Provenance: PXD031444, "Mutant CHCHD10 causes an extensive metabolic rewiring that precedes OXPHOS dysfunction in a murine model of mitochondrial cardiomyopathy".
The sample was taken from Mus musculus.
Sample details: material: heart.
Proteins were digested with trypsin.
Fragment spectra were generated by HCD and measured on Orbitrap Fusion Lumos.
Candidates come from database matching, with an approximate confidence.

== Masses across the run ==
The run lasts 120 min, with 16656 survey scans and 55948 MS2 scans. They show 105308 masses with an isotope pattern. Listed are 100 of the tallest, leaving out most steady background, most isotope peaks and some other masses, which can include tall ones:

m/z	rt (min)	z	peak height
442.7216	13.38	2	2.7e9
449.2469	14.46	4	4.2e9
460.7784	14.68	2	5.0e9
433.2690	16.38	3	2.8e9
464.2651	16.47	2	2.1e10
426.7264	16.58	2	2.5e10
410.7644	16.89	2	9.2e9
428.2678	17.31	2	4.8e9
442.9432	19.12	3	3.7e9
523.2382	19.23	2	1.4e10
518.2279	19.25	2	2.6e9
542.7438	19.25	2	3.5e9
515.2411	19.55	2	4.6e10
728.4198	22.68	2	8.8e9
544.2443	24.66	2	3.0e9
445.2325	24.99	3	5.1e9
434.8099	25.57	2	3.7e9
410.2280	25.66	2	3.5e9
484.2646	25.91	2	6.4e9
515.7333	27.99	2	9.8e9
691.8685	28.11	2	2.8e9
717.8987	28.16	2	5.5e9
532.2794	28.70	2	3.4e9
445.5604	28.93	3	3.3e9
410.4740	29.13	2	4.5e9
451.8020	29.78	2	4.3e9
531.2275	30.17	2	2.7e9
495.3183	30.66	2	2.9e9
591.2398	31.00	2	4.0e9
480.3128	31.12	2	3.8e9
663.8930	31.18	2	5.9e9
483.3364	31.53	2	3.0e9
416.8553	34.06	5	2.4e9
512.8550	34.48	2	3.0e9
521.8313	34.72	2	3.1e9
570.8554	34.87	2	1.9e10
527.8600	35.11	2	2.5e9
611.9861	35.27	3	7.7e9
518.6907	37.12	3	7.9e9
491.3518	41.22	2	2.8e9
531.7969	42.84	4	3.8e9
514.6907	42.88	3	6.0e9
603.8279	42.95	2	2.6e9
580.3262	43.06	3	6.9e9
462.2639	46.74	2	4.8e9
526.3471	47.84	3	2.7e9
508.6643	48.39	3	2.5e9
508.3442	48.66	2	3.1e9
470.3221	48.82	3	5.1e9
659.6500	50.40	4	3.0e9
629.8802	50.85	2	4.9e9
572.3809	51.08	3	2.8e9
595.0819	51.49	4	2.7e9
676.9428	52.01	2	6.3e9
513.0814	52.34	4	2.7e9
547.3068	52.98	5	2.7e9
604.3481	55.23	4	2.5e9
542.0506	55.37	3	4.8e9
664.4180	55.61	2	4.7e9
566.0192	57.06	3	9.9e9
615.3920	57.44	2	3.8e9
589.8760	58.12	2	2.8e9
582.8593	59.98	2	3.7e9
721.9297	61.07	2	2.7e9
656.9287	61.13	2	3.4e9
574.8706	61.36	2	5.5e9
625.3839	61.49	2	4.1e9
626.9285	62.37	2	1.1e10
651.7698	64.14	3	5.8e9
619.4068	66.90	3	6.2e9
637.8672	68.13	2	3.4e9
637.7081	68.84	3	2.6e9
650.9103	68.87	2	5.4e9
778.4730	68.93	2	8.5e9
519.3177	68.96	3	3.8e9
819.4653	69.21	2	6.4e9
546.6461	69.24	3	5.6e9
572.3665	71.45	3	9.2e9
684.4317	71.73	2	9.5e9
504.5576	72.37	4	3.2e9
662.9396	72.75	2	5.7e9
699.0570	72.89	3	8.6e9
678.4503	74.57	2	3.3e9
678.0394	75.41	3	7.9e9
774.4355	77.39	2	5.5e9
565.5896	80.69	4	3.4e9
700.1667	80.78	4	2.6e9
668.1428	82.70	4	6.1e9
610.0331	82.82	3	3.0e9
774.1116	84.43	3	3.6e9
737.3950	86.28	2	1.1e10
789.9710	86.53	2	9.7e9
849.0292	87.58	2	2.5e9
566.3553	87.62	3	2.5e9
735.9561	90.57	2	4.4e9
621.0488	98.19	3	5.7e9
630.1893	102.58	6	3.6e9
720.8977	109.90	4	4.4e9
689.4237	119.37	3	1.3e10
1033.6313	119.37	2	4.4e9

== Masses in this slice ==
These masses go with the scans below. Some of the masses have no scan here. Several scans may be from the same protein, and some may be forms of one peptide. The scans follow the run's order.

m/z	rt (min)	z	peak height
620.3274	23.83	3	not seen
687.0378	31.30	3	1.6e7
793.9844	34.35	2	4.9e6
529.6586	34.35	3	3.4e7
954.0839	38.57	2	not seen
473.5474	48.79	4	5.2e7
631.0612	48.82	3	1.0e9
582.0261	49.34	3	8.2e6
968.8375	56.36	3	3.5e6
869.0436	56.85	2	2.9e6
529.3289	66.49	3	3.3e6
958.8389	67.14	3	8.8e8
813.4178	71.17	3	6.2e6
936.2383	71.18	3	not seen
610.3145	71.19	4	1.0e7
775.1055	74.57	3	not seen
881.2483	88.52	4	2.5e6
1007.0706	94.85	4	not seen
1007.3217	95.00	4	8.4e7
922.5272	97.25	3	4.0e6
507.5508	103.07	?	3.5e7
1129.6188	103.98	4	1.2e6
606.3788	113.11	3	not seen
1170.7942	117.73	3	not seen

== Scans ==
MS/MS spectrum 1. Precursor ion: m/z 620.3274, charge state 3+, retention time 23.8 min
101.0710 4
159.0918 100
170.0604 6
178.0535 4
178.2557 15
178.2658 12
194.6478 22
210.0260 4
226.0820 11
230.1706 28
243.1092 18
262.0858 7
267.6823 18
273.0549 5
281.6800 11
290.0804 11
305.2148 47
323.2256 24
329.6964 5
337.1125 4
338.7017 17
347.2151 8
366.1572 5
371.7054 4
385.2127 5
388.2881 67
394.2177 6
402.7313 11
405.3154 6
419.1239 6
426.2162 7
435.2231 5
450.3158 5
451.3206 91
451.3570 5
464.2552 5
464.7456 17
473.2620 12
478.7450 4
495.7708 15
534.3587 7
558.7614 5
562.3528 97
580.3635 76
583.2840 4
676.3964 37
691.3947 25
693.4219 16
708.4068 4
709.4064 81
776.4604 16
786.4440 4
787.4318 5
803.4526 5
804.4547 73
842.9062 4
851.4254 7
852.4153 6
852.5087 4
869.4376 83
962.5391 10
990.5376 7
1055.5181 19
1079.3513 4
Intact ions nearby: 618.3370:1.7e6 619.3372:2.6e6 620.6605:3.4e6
Plausible peptides: {"K[TMTpro]ENQWC[Carbamidomethyl]EEK[TMTpro]": "moderate, 75%", "[TMTpro]-KENQWC[Carbamidomethyl]EEK[TMTpro]": "very low, 20%"}
Too few site-determining ions to place the modification firmly.
Protein: S-phase kinase-associated protein 1 (Skp1, Q9WTX5)
Peak assignments for the leading candidate:
159.0918	imm W
562.3528	b2
451.3206	y1
869.4376	y4
709.4064	y3
580.3635	y2
804.4547	b4
305.2148	tag ion
676.3964	b3
691.3947	y3-H2O
1055.5181	y5
243.1092	internal NQ
338.7017	b3^2
776.4604	a4
495.7708	b5^2
281.6800	b2^2
290.0804	internal C[Carbamidomethyl]E
402.7313	b4^2
962.5391	a5
990.5376	b5
426.2162	y4-H2O^2
851.4254	y4-H2O
262.0858	internal C[Carbamidomethyl]E-CO
534.3587	a2
419.1239	internal C[Carbamidomethyl]EE
405.3154	a1
852.4153	y4-NH3
394.2177	b4-NH3^2
787.4318	b4-NH3
329.6964	b3-H2O^2
435.2231	y4^2
101.0710	imm Q
786.4440	b4-H2O
583.2840	y6-H2O^2

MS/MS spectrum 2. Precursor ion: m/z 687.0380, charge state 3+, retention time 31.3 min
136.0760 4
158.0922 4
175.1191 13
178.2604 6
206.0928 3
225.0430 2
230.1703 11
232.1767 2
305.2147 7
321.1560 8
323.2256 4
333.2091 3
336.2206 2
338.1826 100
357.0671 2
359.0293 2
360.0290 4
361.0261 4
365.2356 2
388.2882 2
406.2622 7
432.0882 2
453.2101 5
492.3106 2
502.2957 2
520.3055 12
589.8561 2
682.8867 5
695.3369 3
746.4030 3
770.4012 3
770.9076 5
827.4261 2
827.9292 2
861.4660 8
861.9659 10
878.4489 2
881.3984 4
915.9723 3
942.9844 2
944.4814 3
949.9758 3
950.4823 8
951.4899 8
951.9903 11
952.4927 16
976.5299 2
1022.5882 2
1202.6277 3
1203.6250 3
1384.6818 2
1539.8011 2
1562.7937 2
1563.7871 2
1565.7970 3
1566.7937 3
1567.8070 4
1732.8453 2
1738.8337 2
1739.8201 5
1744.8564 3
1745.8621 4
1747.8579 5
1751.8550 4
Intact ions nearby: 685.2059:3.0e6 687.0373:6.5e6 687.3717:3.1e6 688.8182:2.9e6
Plausible peptides: {"[TMTpro]-TNPEK[TMTpro]GEIEDYR": "very high, 99%"}
Protein: Polyribonucleotide nucleotidyltransferase 1, mitochondrial (Pnpt1, Q8K1R3)
Peak assignments:
338.1826	y2
175.1191	y1
520.3055	b2
861.9659	b10^2 isotope
321.1560	y2-NH3
861.4660	b10^2
406.2622	b1
305.2147	tag ion
453.2101	y3
682.8867	b7^2
136.0760	imm Y
881.3984	y7
158.0922	y1-NH3
695.3369	y5
746.4030	b4
770.4012	y10^2
827.9292	y11^2 isotope
589.8561	b5^2
1539.8011	y10
827.4261	y11^2
492.3106	a2
502.2957	b2-H2O

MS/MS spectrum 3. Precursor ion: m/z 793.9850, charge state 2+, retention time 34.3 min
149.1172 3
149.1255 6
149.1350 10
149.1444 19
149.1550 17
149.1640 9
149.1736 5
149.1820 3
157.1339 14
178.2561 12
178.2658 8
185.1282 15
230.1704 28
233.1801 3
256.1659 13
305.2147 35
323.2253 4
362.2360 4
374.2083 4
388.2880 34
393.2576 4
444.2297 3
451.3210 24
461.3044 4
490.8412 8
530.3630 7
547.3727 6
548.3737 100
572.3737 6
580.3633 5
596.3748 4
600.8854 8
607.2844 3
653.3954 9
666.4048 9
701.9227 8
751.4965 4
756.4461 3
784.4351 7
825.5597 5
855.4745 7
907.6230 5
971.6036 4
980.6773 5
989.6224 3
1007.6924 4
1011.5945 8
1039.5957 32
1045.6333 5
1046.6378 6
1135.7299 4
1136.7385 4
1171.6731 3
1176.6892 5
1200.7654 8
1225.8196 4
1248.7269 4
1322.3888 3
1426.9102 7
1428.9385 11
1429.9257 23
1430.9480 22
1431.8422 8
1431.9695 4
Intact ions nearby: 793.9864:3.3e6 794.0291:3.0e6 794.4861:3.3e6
Plausible peptides: {"ALAMGYK[TMTpro]PK[TMTpro]": "very high, 99%"}
Protein: Trifunctional enzyme subunit beta, mitochondrial (Hadhb, Q99JY0)
Peak assignments:
548.3737	y2
305.2147	tag ion
1039.5957	b7
451.3210	y1
185.1282	b2
157.1339	a2
256.1659	b3
666.4048	y6^2
653.3954	internal GYK[TMTpro]
1200.7654	y5
1011.5945	a7
701.9227	y7^2
600.8854	y5^2
784.4351	internal MGYK[TMTpro]
530.3630	y2-H2O
572.3737	y4^2
980.6773	y3
444.2297	b5

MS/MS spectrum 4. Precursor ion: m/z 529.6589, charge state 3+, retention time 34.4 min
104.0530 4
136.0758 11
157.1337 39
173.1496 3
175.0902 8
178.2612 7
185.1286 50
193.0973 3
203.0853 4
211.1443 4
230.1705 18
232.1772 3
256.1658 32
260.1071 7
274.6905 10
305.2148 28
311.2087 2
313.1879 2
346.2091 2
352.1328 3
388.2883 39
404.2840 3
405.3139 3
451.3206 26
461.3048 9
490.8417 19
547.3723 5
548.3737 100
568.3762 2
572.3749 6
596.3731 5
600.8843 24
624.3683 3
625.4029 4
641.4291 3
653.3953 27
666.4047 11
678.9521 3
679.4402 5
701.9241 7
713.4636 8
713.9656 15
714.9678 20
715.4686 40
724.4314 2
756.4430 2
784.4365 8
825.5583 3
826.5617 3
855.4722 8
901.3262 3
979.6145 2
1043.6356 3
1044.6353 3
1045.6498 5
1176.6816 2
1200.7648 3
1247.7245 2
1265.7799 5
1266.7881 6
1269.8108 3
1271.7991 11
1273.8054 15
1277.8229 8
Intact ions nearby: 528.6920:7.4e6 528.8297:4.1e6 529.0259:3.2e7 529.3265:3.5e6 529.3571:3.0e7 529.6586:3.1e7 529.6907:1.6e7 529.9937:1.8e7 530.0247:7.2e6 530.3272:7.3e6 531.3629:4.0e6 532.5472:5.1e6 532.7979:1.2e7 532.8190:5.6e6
Same neutral mass as scan 3, at another charge and at about the same time. Shared peaks include scan 3's b3, y1, y2, y4^2, y5, y5^2, y6^2 and y7^2.
Plausible peptides: {"ALAMGYK[TMTpro]PK[TMTpro]": "very high, 99%"}
Protein: Trifunctional enzyme subunit beta, mitochondrial (Hadhb, Q99JY0)
Peak assignments:
548.3737	y2
185.1286	b2
157.1337	a2
256.1658	b3
305.2148	tag ion
653.3953	internal GYK[TMTpro]
451.3206	y1
600.8843	y5^2
490.8417	y3^2
136.0758	imm Y
666.4047	y6^2
274.6905	y2^2
784.4365	internal MGYK[TMTpro]
175.0902	internal AM-CO
701.9241	y7^2
260.1071	internal AMG
572.3749	y4^2
596.3731	internal YK[TMTpro]
203.0853	internal AM
104.0530	imm M
1200.7648	y5
352.1328	internal MGY
568.3762	internal YK[TMTpro]-CO

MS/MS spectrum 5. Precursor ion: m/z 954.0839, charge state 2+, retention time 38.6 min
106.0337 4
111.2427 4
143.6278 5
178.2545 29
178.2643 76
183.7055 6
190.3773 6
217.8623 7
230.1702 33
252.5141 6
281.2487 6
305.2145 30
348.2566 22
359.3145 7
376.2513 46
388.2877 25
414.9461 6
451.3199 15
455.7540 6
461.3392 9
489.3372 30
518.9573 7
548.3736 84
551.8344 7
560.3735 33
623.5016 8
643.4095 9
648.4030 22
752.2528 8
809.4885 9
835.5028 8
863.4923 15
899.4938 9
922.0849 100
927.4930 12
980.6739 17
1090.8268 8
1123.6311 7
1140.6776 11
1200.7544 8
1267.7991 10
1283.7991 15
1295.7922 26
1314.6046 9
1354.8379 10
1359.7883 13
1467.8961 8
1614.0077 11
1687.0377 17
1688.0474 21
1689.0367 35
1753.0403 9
Against scan 3, this peptide measures about 320.20 Da heavier. Recurring here: that scan's y1, y2, y3 and y5. Moved by the same mass: that scan's b7 to 1359.7883.
Plausible peptides: {"[TMTpro]-ALAM[Oxidation]GYK[TMTpro]PK[TMTpro]": "very high, 99%"}
Protein: Trifunctional enzyme subunit beta, mitochondrial (Hadhb, Q99JY0)
Peak assignments:
922.0849	precursor-CH4SO^2
548.3736	y2
376.2513	b1
560.3735	b3
305.2145	tag ion
489.3372	b2
1295.7922	b7-CH4SO
348.2566	a1
980.6739	y3
1283.7991	y6-CH4SO
451.3199	y1
863.4923	b6-CH4SO
1359.7883	b7
927.4930	b6
1354.8379	y7-CH4SO
643.4095	b4-CH4SO
899.4938	a6
461.3392	a2
1200.7544	y5

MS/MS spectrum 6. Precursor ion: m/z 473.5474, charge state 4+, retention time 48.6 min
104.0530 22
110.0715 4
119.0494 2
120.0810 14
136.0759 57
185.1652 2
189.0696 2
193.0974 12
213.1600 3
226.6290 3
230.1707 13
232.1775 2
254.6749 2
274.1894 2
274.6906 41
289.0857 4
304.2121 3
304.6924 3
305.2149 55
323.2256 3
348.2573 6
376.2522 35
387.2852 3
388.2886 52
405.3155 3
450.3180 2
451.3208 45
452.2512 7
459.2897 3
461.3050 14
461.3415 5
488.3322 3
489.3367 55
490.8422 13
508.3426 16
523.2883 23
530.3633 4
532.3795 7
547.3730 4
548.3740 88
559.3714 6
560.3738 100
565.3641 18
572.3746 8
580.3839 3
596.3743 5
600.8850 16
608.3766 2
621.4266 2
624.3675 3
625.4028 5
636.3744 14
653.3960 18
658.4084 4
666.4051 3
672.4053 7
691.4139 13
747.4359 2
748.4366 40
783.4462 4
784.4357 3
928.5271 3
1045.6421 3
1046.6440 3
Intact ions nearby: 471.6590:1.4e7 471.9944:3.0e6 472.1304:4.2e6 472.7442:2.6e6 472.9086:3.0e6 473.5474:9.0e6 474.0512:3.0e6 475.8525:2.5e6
Relative to scan 3, this peptide measures about 304.21 Da heavier. The peaks in common include that scan's y1, y2, y4^2, y5^2 and y6^2. Moved by the same mass: that scan's b2 to 489.3367, b3 to 560.3738, b5 to 748.4366.
Plausible peptides: {"[TMTpro]-ALAMGYK[TMTpro]PK[TMTpro]": "very high, 99%"}
Protein: Trifunctional enzyme subunit beta, mitochondrial (Hadhb, Q99JY0)
Peak assignments:
560.3738	b3
548.3740	y2
136.0759	imm Y
305.2149	tag ion
489.3367	b2
451.3208	y1
274.6906	y2^2
748.4366	b5
376.2522	b1
104.0530	imm M
653.3960	internal GYK[TMTpro]
600.8850	y5^2
691.4139	b4
490.8422	y3^2
572.3746	y4^2
672.4053	b7^2
532.3795	a3
348.2573	a1
596.3743	internal YK[TMTpro]
461.3415	a2
530.3633	y2-H2O
784.4357	internal MGYK[TMTpro]
666.4051	y6^2
189.0696	internal MG

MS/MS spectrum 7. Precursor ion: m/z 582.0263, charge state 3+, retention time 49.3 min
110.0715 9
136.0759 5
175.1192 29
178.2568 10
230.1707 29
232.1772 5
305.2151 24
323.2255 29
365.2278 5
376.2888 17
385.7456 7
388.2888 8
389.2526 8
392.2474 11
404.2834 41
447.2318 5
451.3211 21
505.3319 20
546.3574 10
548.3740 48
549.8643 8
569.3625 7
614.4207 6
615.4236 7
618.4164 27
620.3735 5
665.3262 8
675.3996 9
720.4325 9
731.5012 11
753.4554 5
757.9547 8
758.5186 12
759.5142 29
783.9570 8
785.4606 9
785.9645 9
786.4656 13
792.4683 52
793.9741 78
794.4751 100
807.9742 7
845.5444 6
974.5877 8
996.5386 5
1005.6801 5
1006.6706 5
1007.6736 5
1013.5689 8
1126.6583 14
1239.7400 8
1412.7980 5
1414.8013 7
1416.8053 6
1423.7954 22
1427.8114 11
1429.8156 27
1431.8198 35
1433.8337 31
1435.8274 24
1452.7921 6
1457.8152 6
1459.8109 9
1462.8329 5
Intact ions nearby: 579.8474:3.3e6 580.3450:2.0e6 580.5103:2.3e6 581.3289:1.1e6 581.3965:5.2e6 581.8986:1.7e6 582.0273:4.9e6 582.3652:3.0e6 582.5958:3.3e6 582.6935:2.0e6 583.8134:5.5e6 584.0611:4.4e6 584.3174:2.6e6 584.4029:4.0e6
Plausible peptides: {"[TMTpro]-SIILNEYK[TMTpro]R": "very high, 99%"}
Protein: Polyribonucleotide nucleotidyltransferase 1, mitochondrial (Pnpt1, Q8K1R3)
Peak assignments:
175.1192	y1
618.4164	b3
305.2151	tag ion
505.3319	b2
1126.6583	y6
392.2474	b1
731.5012	b4
1239.7400	y7
1013.5689	y5
974.5877	b6
385.7456	y3^2
845.5444	b5
136.0759	imm Y
753.4554	y3-NH3
996.5386	y5-NH3
620.3735	y7^2

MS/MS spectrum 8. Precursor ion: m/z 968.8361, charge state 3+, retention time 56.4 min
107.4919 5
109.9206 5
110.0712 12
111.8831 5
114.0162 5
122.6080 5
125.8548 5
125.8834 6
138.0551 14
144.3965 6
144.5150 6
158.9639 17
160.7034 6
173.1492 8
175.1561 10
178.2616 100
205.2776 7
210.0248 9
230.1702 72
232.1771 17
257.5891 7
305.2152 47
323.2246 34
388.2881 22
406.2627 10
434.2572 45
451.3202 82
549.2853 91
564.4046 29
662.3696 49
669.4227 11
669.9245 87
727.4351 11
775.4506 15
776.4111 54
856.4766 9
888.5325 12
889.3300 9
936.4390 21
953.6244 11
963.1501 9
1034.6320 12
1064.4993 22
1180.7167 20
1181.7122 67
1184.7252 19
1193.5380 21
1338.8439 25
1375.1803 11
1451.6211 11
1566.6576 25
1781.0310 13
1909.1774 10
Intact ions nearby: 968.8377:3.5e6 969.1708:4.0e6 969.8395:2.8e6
Plausible peptides: {"[TMTpro]-EDLNC[Carbamidomethyl]QEEEDPMNK[TMTpro]LK[TMTpro]": "very high, 99%"}
Protein: Eukaryotic translation initiation factor 3 subunit G (Eif3g, Q9Z1D1)
Peak assignments:
549.2853	b2
669.9245	y6^2
451.3202	y1
776.4111	b4
662.3696	b3
305.2152	tag ion
434.2572	b1
564.4046	y2
1566.6576	b10
1338.8439	y6
1064.4993	b6
1193.5380	b7
936.4390	b5
775.4506	internal PMNK[TMTpro]
888.5325	internal PMNK[TMTpro]L
1451.6211	b9
727.4351	y7^2
406.2627	a1
856.4766	y9^2
963.1501	precursor-NH3^3

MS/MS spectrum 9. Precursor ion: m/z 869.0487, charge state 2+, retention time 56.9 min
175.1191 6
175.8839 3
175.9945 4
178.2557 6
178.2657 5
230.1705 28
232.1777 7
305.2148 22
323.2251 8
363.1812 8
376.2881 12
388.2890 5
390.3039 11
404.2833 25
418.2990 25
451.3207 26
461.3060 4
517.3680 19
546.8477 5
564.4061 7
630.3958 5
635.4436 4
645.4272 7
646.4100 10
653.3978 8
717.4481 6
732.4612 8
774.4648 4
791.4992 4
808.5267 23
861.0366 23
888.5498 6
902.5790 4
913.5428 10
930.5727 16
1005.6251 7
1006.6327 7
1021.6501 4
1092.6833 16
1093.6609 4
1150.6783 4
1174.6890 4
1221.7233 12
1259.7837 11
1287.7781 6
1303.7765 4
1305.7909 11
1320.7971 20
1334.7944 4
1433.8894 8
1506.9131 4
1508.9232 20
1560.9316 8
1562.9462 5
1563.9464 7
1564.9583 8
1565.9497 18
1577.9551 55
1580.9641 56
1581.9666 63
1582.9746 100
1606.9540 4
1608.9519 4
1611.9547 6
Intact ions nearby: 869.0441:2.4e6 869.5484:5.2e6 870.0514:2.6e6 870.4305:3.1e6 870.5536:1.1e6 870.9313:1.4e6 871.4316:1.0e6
Plausible peptides: {"[TMTpro]-VLQSPATTALK[TMTpro]": "high, 90%"}
Protein: Polyribonucleotide nucleotidyltransferase 1, mitochondrial (Pnpt1, Q8K1R3)
Peak assignments:
451.3207	y1
404.2833	b1
305.2148	tag ion
517.3680	b2
376.2881	a1
732.4612	b4
1006.6327	y7 isotope
645.4272	b3
1005.6251	y7
564.4061	y2
635.4436	y3
Likely also present: [TMTpro]-LVEAGRPFIK[TMTpro], charge 2, m/z 869.55; its peaks: b3 646.4100, b4 717.4481, b5 774.4648, y4 808.5267, b6 930.5727, y6 1021.6501, y7 1092.6833, b8 1174.6890, y8 1221.7233, b9 1287.7781, y9 1320.7971

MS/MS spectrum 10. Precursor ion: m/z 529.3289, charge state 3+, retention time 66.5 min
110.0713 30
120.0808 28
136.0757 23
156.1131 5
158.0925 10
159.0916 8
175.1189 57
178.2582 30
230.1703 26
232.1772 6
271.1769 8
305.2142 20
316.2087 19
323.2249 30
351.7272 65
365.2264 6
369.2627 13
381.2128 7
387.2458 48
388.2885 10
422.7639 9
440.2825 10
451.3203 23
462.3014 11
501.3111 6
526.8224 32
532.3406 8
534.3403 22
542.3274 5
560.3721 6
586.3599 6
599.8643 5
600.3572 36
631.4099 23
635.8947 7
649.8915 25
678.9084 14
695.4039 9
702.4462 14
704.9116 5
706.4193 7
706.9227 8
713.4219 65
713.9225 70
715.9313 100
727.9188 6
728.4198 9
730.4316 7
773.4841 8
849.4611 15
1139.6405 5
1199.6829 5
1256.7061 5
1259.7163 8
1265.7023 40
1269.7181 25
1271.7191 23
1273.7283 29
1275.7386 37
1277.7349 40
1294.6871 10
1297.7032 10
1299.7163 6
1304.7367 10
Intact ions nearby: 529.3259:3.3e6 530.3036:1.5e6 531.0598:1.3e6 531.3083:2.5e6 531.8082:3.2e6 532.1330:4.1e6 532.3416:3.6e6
Plausible peptides: {"[TMTpro]-K[TMTpro]WEFVLR": "very high, 99%"}
Protein: L-threonine aldolase (Tha1, Q6XPS7)
Peak assignments:
175.1189	y1
600.3572	b4^2
526.8224	b3^2
120.0808	imm F
649.8915	b5^2
534.3403	y4
305.2142	tag ion
849.4611	y6
369.2627	b1^2
462.3014	b2^2
158.0925	y1-NH3
159.0916	imm W
271.1769	y2-NH3

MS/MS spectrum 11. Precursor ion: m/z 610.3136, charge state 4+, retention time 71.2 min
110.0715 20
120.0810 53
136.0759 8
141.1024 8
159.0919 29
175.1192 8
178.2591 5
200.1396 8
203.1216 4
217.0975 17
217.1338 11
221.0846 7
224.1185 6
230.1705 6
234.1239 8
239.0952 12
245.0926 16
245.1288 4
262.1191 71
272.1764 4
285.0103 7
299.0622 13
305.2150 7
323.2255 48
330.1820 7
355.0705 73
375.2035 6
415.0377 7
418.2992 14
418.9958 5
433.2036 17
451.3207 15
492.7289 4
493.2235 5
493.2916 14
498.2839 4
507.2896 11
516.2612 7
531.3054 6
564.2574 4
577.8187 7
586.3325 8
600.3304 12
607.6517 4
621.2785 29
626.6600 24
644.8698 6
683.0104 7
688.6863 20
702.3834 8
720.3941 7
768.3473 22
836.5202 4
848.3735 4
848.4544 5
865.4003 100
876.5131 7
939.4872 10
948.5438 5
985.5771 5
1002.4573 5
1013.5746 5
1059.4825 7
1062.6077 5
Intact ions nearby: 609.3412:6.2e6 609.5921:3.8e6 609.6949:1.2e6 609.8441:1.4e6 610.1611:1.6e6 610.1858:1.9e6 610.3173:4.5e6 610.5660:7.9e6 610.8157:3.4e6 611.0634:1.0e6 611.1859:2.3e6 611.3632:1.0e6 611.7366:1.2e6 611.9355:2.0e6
Plausible peptides: {"[TMTpro]-FNIWGGSLSLGHPFGATGC[Carbamidomethyl]R": "high, 90%"}
Protein: Trifunctional enzyme subunit beta, mitochondrial (Hadhb, Q99JY0)
Peak assignments:
865.4003	y8
120.0810	imm F
621.2785	y6
159.0919	imm W
768.3473	y7
110.0715	imm H
433.2036	y8^2
175.1192	y1
1059.4825	y10
305.2150	tag ion
493.2235	y4
1002.4573	y9
564.2574	y5
848.3735	y8-NH3
492.7289	y9-H2O^2

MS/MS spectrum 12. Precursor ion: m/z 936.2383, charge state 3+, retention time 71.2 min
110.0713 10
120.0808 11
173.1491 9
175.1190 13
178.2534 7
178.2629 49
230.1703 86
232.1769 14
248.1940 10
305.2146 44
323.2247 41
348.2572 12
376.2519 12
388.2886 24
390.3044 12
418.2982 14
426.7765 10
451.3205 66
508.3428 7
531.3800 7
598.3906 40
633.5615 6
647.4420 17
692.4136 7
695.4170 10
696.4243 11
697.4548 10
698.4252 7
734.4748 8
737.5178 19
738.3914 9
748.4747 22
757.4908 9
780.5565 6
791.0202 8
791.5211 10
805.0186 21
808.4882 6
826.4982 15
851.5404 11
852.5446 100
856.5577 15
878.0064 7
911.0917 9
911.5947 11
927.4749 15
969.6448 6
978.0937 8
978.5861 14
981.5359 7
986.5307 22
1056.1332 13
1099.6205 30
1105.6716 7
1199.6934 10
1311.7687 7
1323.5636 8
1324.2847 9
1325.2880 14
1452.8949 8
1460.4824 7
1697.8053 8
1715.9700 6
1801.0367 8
Plausible peptides: {"[TMTpro]-K[TMTpro]DPNK[TMTpro]LVLC[Carbamidomethyl]EVFK[TMTpro]": "very high, 99%"}
Protein: Glutamine synthetase (Glul, P15105)
Peak assignments:
852.5446	b2
451.3205	y1
305.2146	tag ion
598.3906	y2
1099.6205	y6
986.5307	y5
748.4747	b5^2
805.0186	b6^2
737.5178	b1
826.4982	y4
856.5577	internal PNK[TMTpro]LV
120.0808	imm F
911.5947	b8^2 isotope
697.4548	y3
426.7765	b2^2
757.4908	internal PNK[TMTpro]L
911.0917	b8^2
978.0937	y11^2
1311.7687	y8
808.4882	y4-H2O
969.6448	internal PNK[TMTpro]LVL

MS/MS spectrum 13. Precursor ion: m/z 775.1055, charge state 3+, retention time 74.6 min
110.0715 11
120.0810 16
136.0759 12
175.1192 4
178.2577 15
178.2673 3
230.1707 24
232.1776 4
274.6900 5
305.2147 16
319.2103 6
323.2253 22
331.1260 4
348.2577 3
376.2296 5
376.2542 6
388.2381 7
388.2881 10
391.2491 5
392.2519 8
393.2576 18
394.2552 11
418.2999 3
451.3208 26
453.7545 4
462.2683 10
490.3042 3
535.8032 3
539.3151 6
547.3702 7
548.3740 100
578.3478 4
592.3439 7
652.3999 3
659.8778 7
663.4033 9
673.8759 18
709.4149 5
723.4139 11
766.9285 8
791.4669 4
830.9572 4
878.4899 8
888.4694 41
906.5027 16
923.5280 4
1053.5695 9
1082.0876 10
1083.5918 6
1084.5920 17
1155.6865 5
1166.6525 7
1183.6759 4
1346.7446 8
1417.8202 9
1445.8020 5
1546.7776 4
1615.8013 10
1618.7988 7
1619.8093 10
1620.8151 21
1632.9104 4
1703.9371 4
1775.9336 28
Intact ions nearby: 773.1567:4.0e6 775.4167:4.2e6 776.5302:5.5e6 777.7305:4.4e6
Plausible peptides: {"[TMTpro]-AYLRDFIYVSQDPK[TMTpro]": "very high, 99%"}
Protein: Trifunctional enzyme subunit beta, mitochondrial (Hadhb, Q99JY0)
Peak assignments:
548.3740	y2
888.4694	b12^2
1775.9336	b12
451.3208	y1
673.8759	b8^2
305.2147	tag ion
906.5027	b5-NH3
120.0810	imm F
136.0759	imm Y
723.4139	b9^2
462.2683	b5^2
1417.8202	a9
1053.5695	b6-NH3
663.4033	y3
1346.7446	b8
766.9285	b10^2
878.4899	y5
592.3439	b7^2
1166.6525	b7-NH3
376.2542	b1
539.3151	b2
274.6900	y2^2
1445.8020	b9
1155.6865	a7
923.5280	b5
453.7545	b5-NH3^2
791.4669	y4
1183.6759	b7
830.9572	b11^2
331.1260	internal SQD
652.3999	b3
348.2577	a1
535.8032	b6^2

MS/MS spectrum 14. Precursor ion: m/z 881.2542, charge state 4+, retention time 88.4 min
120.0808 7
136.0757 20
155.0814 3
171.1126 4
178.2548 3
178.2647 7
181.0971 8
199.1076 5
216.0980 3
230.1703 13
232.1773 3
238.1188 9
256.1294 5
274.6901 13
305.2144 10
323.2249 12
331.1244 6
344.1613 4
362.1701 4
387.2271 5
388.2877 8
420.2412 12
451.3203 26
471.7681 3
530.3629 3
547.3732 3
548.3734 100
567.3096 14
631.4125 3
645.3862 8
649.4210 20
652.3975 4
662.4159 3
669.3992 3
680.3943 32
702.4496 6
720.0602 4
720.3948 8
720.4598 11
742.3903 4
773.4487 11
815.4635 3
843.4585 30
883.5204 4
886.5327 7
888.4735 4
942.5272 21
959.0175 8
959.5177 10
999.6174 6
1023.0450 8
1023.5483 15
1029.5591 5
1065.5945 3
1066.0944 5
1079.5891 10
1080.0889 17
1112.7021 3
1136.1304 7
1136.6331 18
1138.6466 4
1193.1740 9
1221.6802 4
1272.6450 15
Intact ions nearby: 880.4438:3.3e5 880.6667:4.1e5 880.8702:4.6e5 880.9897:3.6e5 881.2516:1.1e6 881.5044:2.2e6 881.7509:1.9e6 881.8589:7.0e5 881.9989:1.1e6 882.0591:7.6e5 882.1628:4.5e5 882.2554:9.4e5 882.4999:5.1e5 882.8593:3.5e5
Plausible peptides: {"[TMTpro]-DFIYVSQDPK[TMTpro]DQLLLGPTYATPK[TMTpro]": "high, 90%"}
Protein: Trifunctional enzyme subunit beta, mitochondrial (Hadhb, Q99JY0)
Peak assignments:
548.3734	y2
680.3943	b3
843.4585	b4
451.3203	y1
942.5272	b5
649.4210	y3
136.0757	imm Y
1080.0889	b13^2 isotope
1023.5483	b12^2 isotope
1272.6450	b8
567.3096	b2
274.6901	y2^2
420.2412	b1
773.4487	internal QDPK[TMTpro]
720.4598	y4
959.5177	b11^2 isotope
1079.5891	b13^2
305.2144	tag ion
238.1188	internal GPT-H2O
645.3862	internal DPK[TMTpro]
1023.0450	b12^2
959.0175	b11^2
181.0971	internal PT-H2O
120.0808	imm F
886.5327	internal PK[TMTpro]DQL
1136.1304	b14^2
999.6174	internal PK[TMTpro]DQLL
702.4496	y4-H2O
331.1244	internal SQD
199.1076	internal PT
256.1294	internal GPT
1029.5591	b6
344.1613	internal PTY-H2O
883.5204	y5
171.1126	internal LG
1138.6466	y8
362.1701	internal PTY
652.3975	a3
631.4125	y3-H2O
530.3629	y2-H2O
216.0980	internal SQ
155.0814	internal GP
815.4635	a4

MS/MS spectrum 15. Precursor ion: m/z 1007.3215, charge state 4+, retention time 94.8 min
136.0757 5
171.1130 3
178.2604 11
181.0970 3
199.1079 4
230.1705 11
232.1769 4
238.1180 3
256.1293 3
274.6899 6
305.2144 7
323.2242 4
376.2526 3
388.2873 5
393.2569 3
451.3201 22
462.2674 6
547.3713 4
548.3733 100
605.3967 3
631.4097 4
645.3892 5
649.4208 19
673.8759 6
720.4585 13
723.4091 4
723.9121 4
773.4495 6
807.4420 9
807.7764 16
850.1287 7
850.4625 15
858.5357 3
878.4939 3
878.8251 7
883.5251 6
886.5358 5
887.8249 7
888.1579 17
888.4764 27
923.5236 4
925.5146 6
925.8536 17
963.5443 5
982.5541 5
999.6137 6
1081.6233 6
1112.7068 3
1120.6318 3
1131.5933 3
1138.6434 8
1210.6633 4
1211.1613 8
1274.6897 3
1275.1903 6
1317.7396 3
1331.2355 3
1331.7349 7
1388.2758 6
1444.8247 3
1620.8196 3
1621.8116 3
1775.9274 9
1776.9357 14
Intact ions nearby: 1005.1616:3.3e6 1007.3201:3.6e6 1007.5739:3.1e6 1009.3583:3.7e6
Plausible peptides: {"[TMTpro]-AYLRDFIYVSQDPK[TMTpro]DQLLLGPTYATPK[TMTpro] isolated at M+1": "high, 85%"}
Protein: Trifunctional enzyme subunit beta, mitochondrial (Hadhb, Q99JY0)
Peak assignments:
548.3733	y2
888.4764	b12^2
451.3201	y1
649.4208	y3
925.8536	b18^3 isotope
888.1579	b17^3 isotope
807.7764	b15^3 isotope
850.4625	b16^3 isotope
1776.9357	b12 isotope
720.4585	y4
1775.9274	b12
807.4420	b15^3
1211.1613	b15^2 isotope
1138.6434	y8
305.2144	tag ion
850.1287	b16^3
887.8249	b17^3
1331.7349	b17^2 isotope
1275.1903	b16^2 isotope
883.5251	y5
999.6137	internal PK[TMTpro]DQLL
1081.6233	y7
274.6899	y2^2
673.8759	b8^2
773.4495	internal QDPK[TMTpro]
925.5146	b18^3
462.2674	b5^2
886.5358	internal PK[TMTpro]DQL
645.3892	internal DPK[TMTpro]
136.0757	imm Y
923.5236	b5
1210.6633	b15^2
723.9121	b9^2 isotope
199.1079	internal PT
723.4091	b9^2
631.4097	y3-H2O
1274.6897	b16^2
376.2526	b1
238.1180	internal GPT-H2O
256.1293	internal GPT
171.1130	internal LG
1120.6318	y8-H2O
1331.2355	b17^2
181.0970	internal PT-H2O

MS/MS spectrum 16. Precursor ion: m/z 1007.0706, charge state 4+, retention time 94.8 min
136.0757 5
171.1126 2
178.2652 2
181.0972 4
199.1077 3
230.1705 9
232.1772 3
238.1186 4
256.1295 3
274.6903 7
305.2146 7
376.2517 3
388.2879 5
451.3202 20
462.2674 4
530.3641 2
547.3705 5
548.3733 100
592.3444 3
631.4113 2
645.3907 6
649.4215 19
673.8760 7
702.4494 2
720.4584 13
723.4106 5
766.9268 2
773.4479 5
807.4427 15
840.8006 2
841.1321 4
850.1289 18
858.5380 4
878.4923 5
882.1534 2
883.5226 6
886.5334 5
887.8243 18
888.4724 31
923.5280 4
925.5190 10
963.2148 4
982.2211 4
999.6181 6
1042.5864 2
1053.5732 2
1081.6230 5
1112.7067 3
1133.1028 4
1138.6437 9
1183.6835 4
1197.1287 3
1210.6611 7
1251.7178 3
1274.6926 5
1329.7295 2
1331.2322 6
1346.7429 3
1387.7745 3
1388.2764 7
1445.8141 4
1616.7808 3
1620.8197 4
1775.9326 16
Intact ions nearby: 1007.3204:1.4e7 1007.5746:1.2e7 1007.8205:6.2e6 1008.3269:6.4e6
Relative to scan 14, the neutral mass is about 503.27 Da heavier. Shared peaks include scan 14's y1, y2, y2^2, y3, y4, y5 and y8. Moved by the same mass: that scan's b1 to 923.5280 (b5 here), b3 to 1183.6835 (b7 here), b4 to 1346.7429 (b8 here), b5 to 1445.8141 (b9 here), b8 to 1775.9326 (b12 here).
Plausible peptides: {"[TMTpro]-AYLRDFIYVSQDPK[TMTpro]DQLLLGPTYATPK[TMTpro]": "very high, 99%"}
Protein: Trifunctional enzyme subunit beta, mitochondrial (Hadhb, Q99JY0)
Peak assignments:
548.3733	y2
888.4724	b12^2
451.3202	y1
649.4215	y3
850.1289	b16^3
887.8243	b17^3
1775.9326	b12
807.4427	b15^3
720.4584	y4
925.5190	b18^3
1138.6437	y8
1210.6611	b15^2
305.2146	tag ion
274.6903	y2^2
673.8760	b8^2
1388.2764	b18^2 isotope
645.3907	internal DPK[TMTpro]
883.5226	y5
999.6181	internal PK[TMTpro]DQLL
1331.2322	b17^2
1081.6230	y7
1274.6926	b16^2
886.5334	internal PK[TMTpro]DQL
723.4106	b9^2
773.4479	internal QDPK[TMTpro]
136.0757	imm Y
963.2148	b19^3
923.5280	b5
238.1186	internal GPT-H2O
982.2211	b20^3
1183.6835	b7
1445.8141	b9
181.0972	internal PT-H2O
462.2674	b5^2
1387.7745	b18^2
199.1077	internal PT
1251.7178	y9
592.3444	b7^2
256.1295	internal GPT
376.2517	b1
1346.7429	b8
702.4494	y4-H2O
766.9268	b10^2
171.1126	internal LG
1329.7295	b8-NH3
530.3641	y2-H2O
1053.5732	b6-NH3
631.4113	y3-H2O

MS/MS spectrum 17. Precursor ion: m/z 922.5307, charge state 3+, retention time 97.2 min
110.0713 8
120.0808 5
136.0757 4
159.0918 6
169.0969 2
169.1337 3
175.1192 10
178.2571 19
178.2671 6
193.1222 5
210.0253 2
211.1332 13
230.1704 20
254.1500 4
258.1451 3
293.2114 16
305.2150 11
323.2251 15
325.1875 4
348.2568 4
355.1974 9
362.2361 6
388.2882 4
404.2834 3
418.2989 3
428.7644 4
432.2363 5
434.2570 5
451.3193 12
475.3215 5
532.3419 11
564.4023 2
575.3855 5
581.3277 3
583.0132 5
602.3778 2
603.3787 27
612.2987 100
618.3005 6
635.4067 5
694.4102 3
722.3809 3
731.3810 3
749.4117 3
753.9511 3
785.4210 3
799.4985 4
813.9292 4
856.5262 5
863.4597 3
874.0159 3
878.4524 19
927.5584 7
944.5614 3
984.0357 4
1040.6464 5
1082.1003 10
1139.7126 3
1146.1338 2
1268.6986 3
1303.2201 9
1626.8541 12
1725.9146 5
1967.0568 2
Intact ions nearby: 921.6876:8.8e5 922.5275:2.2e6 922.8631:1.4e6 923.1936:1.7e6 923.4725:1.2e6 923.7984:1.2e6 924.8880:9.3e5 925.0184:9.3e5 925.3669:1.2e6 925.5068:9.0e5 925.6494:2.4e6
Plausible peptides: {"[TMTpro]-GLGAPVGALVGGSK[TMTpro]DFIGEAWR": "very high, 99%"}
Protein: L-threonine aldolase (Tha1, Q6XPS7)
Peak assignments:
603.3787	b4
878.4524	y7
1626.8541	y12
305.2150	tag ion
532.3419	b3
1082.1003	y18^2
175.1192	y1
927.5584	b8
618.3005	y5
159.0918	imm W
362.2361	b1
475.3215	b2
120.0808	imm F
1725.9146	y13
432.2363	y3
1040.6464	b9
575.3855	a4
856.5262	b7
984.0357	y16^2
813.9292	y12^2
254.1500	internal PVG
799.4985	b6
325.1875	internal GAPV
944.5614	b15^2
863.4597	y13^2
1139.7126	b10
731.3810	y6
785.4210	y11^2
1146.1338	y20^2
1967.0568	y16

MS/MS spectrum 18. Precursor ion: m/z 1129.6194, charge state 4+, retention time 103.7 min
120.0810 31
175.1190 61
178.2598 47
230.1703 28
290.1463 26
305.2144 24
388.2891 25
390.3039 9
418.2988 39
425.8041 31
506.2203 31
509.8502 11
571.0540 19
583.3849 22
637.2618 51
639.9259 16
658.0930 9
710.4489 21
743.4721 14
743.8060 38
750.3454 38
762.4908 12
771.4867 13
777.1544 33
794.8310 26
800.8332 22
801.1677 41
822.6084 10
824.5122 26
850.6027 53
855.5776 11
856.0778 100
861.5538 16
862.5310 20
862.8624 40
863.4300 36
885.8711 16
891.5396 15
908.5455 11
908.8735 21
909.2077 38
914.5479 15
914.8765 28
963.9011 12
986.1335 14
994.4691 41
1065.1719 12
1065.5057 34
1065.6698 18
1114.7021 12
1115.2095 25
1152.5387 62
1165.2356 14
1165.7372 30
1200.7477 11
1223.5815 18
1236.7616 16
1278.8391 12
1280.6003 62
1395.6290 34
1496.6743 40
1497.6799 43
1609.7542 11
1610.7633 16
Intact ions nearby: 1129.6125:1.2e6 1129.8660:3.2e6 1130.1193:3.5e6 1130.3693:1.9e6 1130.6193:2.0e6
Plausible peptides: {"[TMTpro]-LK[TMTpro]PAFIK[TMTpro]PYGTVTAANSSFLTDGASAMLIMSEDR": "very high, 99%"}
Protein: Trifunctional enzyme subunit beta, mitochondrial (Hadhb, Q99JY0)
Peak assignments:
856.0778	b7^2
1152.5387	y10
1280.6003	y12
175.1190	y1
850.6027	b2
637.2618	y5
1497.6799	y14 isotope
994.4691	y8
801.1677	b14^3 isotope
1496.6743	y14
862.8624	b16^3 isotope
418.2988	b1
750.3454	y6
743.8060	b12^3 isotope
863.4300	y7
1395.6290	y13
1065.5057	y9
777.1544	b13^3
120.0810	imm F
425.8041	b2^2
506.2203	y4
1165.7372	b13^2 isotope
824.5122	b15^3
290.1463	y2
1115.2095	b12^2 isotope
305.2144	tag ion
583.3849	b5^2
800.8332	b14^3
710.4489	b11^3
862.5310	b16^3
571.0540	b7^3
1065.6698	b11^2 isotope
1223.5815	y11
639.9259	b6^2
861.5538	internal PAFIK[TMTpro]
1610.7633	y15 isotope
891.5396	b17^3
743.4721	b12^3
986.1335	b9^2
1165.2356	b13^2
1065.1719	b11^2
1278.8391	b6
1114.7021	b12^2
1200.7477	b14^2
509.8502	b4^2
1609.7542	y15
822.6084	a2
390.3039	a1

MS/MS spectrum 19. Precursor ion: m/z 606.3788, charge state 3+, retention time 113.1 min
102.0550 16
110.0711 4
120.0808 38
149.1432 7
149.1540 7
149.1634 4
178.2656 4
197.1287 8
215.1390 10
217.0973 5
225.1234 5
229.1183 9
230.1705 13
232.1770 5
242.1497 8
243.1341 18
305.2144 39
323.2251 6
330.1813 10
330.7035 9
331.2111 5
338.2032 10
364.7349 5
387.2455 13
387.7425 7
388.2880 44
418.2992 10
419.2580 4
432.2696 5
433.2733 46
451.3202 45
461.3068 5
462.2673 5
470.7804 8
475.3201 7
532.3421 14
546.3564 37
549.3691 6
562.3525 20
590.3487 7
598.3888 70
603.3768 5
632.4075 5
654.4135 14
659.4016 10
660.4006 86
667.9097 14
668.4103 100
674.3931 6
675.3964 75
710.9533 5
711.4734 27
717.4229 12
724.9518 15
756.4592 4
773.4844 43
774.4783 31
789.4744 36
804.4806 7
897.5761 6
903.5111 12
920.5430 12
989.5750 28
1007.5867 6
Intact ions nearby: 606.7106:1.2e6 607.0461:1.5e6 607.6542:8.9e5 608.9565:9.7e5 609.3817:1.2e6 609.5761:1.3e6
Plausible peptides: {"[TMTpro]-LGGQLFSVIFK[TMTpro]": "very high, 99%"}
Protein: 4'-phosphopantetheine phosphatase (Pank4, Q80YV4)
Peak assignments:
660.4006	b4
598.3888	y2
451.3202	y1
773.4844	b5
305.2144	tag ion
120.0808	imm F
989.5750	b7-H2O
711.4734	y3
532.3421	b3
418.2992	b1
475.3201	b2
897.5761	y5
1007.5867	b7
632.4075	a4
756.4592	b5-NH3

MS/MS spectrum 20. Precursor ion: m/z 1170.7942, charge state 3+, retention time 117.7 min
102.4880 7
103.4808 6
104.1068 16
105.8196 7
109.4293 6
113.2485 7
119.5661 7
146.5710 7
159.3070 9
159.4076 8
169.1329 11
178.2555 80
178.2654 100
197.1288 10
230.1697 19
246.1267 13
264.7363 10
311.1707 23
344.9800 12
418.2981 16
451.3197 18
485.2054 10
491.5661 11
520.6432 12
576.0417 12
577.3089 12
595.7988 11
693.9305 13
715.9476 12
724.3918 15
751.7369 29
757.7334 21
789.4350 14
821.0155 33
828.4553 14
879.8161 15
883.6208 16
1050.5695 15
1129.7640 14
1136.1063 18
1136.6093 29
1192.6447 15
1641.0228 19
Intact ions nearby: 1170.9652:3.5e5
Plausible peptides: unknown

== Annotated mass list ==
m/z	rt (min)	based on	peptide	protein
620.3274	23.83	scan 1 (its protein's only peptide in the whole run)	K[TMTpro]ENQWC[Carbamidomethyl]EEK[TMTpro] (site uncertain)	Skp1 (rests on one peptide)
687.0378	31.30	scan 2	[TMTpro]-TNPEK[TMTpro]GEIEDYR	Pnpt1
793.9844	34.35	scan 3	ALAMGYK[TMTpro]PK[TMTpro]	Hadhb
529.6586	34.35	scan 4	ALAMGYK[TMTpro]PK[TMTpro]	Hadhb
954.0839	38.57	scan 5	[TMTpro]-ALAM[Oxidation]GYK[TMTpro]PK[TMTpro]	Hadhb
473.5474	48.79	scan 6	[TMTpro]-ALAMGYK[TMTpro]PK[TMTpro]	Hadhb
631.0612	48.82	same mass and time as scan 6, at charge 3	[TMTpro]-ALAMGYK[TMTpro]PK[TMTpro]	Hadhb
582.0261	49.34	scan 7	[TMTpro]-SIILNEYK[TMTpro]R	Pnpt1
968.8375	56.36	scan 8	[TMTpro]-EDLNC[Carbamidomethyl]QEEEDPMNK[TMTpro]LK[TMTpro]	Eif3g
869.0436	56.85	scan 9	[TMTpro]-VLQSPATTALK[TMTpro]	Pnpt1
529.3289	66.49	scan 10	[TMTpro]-K[TMTpro]WEFVLR	Tha1
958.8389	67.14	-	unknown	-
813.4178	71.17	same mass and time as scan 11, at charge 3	[TMTpro]-FNIWGGSLSLGHPFGATGC[Carbamidomethyl]R	Hadhb
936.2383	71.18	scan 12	[TMTpro]-K[TMTpro]DPNK[TMTpro]LVLC[Carbamidomethyl]EVFK[TMTpro]	Glul
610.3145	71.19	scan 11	[TMTpro]-FNIWGGSLSLGHPFGATGC[Carbamidomethyl]R	Hadhb
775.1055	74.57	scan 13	[TMTpro]-AYLRDFIYVSQDPK[TMTpro]	Hadhb
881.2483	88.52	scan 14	[TMTpro]-DFIYVSQDPK[TMTpro]DQLLLGPTYATPK[TMTpro]	Hadhb
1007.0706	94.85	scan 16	[TMTpro]-AYLRDFIYVSQDPK[TMTpro]DQLLLGPTYATPK[TMTpro]	Hadhb
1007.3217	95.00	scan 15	[TMTpro]-AYLRDFIYVSQDPK[TMTpro]DQLLLGPTYATPK[TMTpro] isolated at M+1	Hadhb
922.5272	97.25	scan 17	[TMTpro]-GLGAPVGALVGGSK[TMTpro]DFIGEAWR	Tha1
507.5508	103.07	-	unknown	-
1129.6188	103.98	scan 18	[TMTpro]-LK[TMTpro]PAFIK[TMTpro]PYGTVTAANSSFLTDGASAMLIMSEDR	Hadhb
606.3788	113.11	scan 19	[TMTpro]-LGGQLFSVIFK[TMTpro]	Pank4
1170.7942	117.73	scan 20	unknown	-

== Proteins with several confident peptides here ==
- Scans 2, 7 and 9: 3 peptides of Polyribonucleotide nucleotidyltransferase 1, mitochondrial (Pnpt1, Q8K1R3). These scans cover residues 350-358, 517-528 and 751-761 of its 783 residues.
- Scans 3, 4, 5, 6, 11, 13, 14, 15, 16 and 18: 6 peptides of Trifunctional enzyme subunit beta, mitochondrial (Hadhb, Q99JY0). These scans cover residues 293-362 and 418-437 of its 475 residues.
- Scans 10 and 17: 2 peptides of L-threonine aldolase (Tha1, Q6XPS7). These scans cover residues 243-264 and 390-396 of its 400 residues.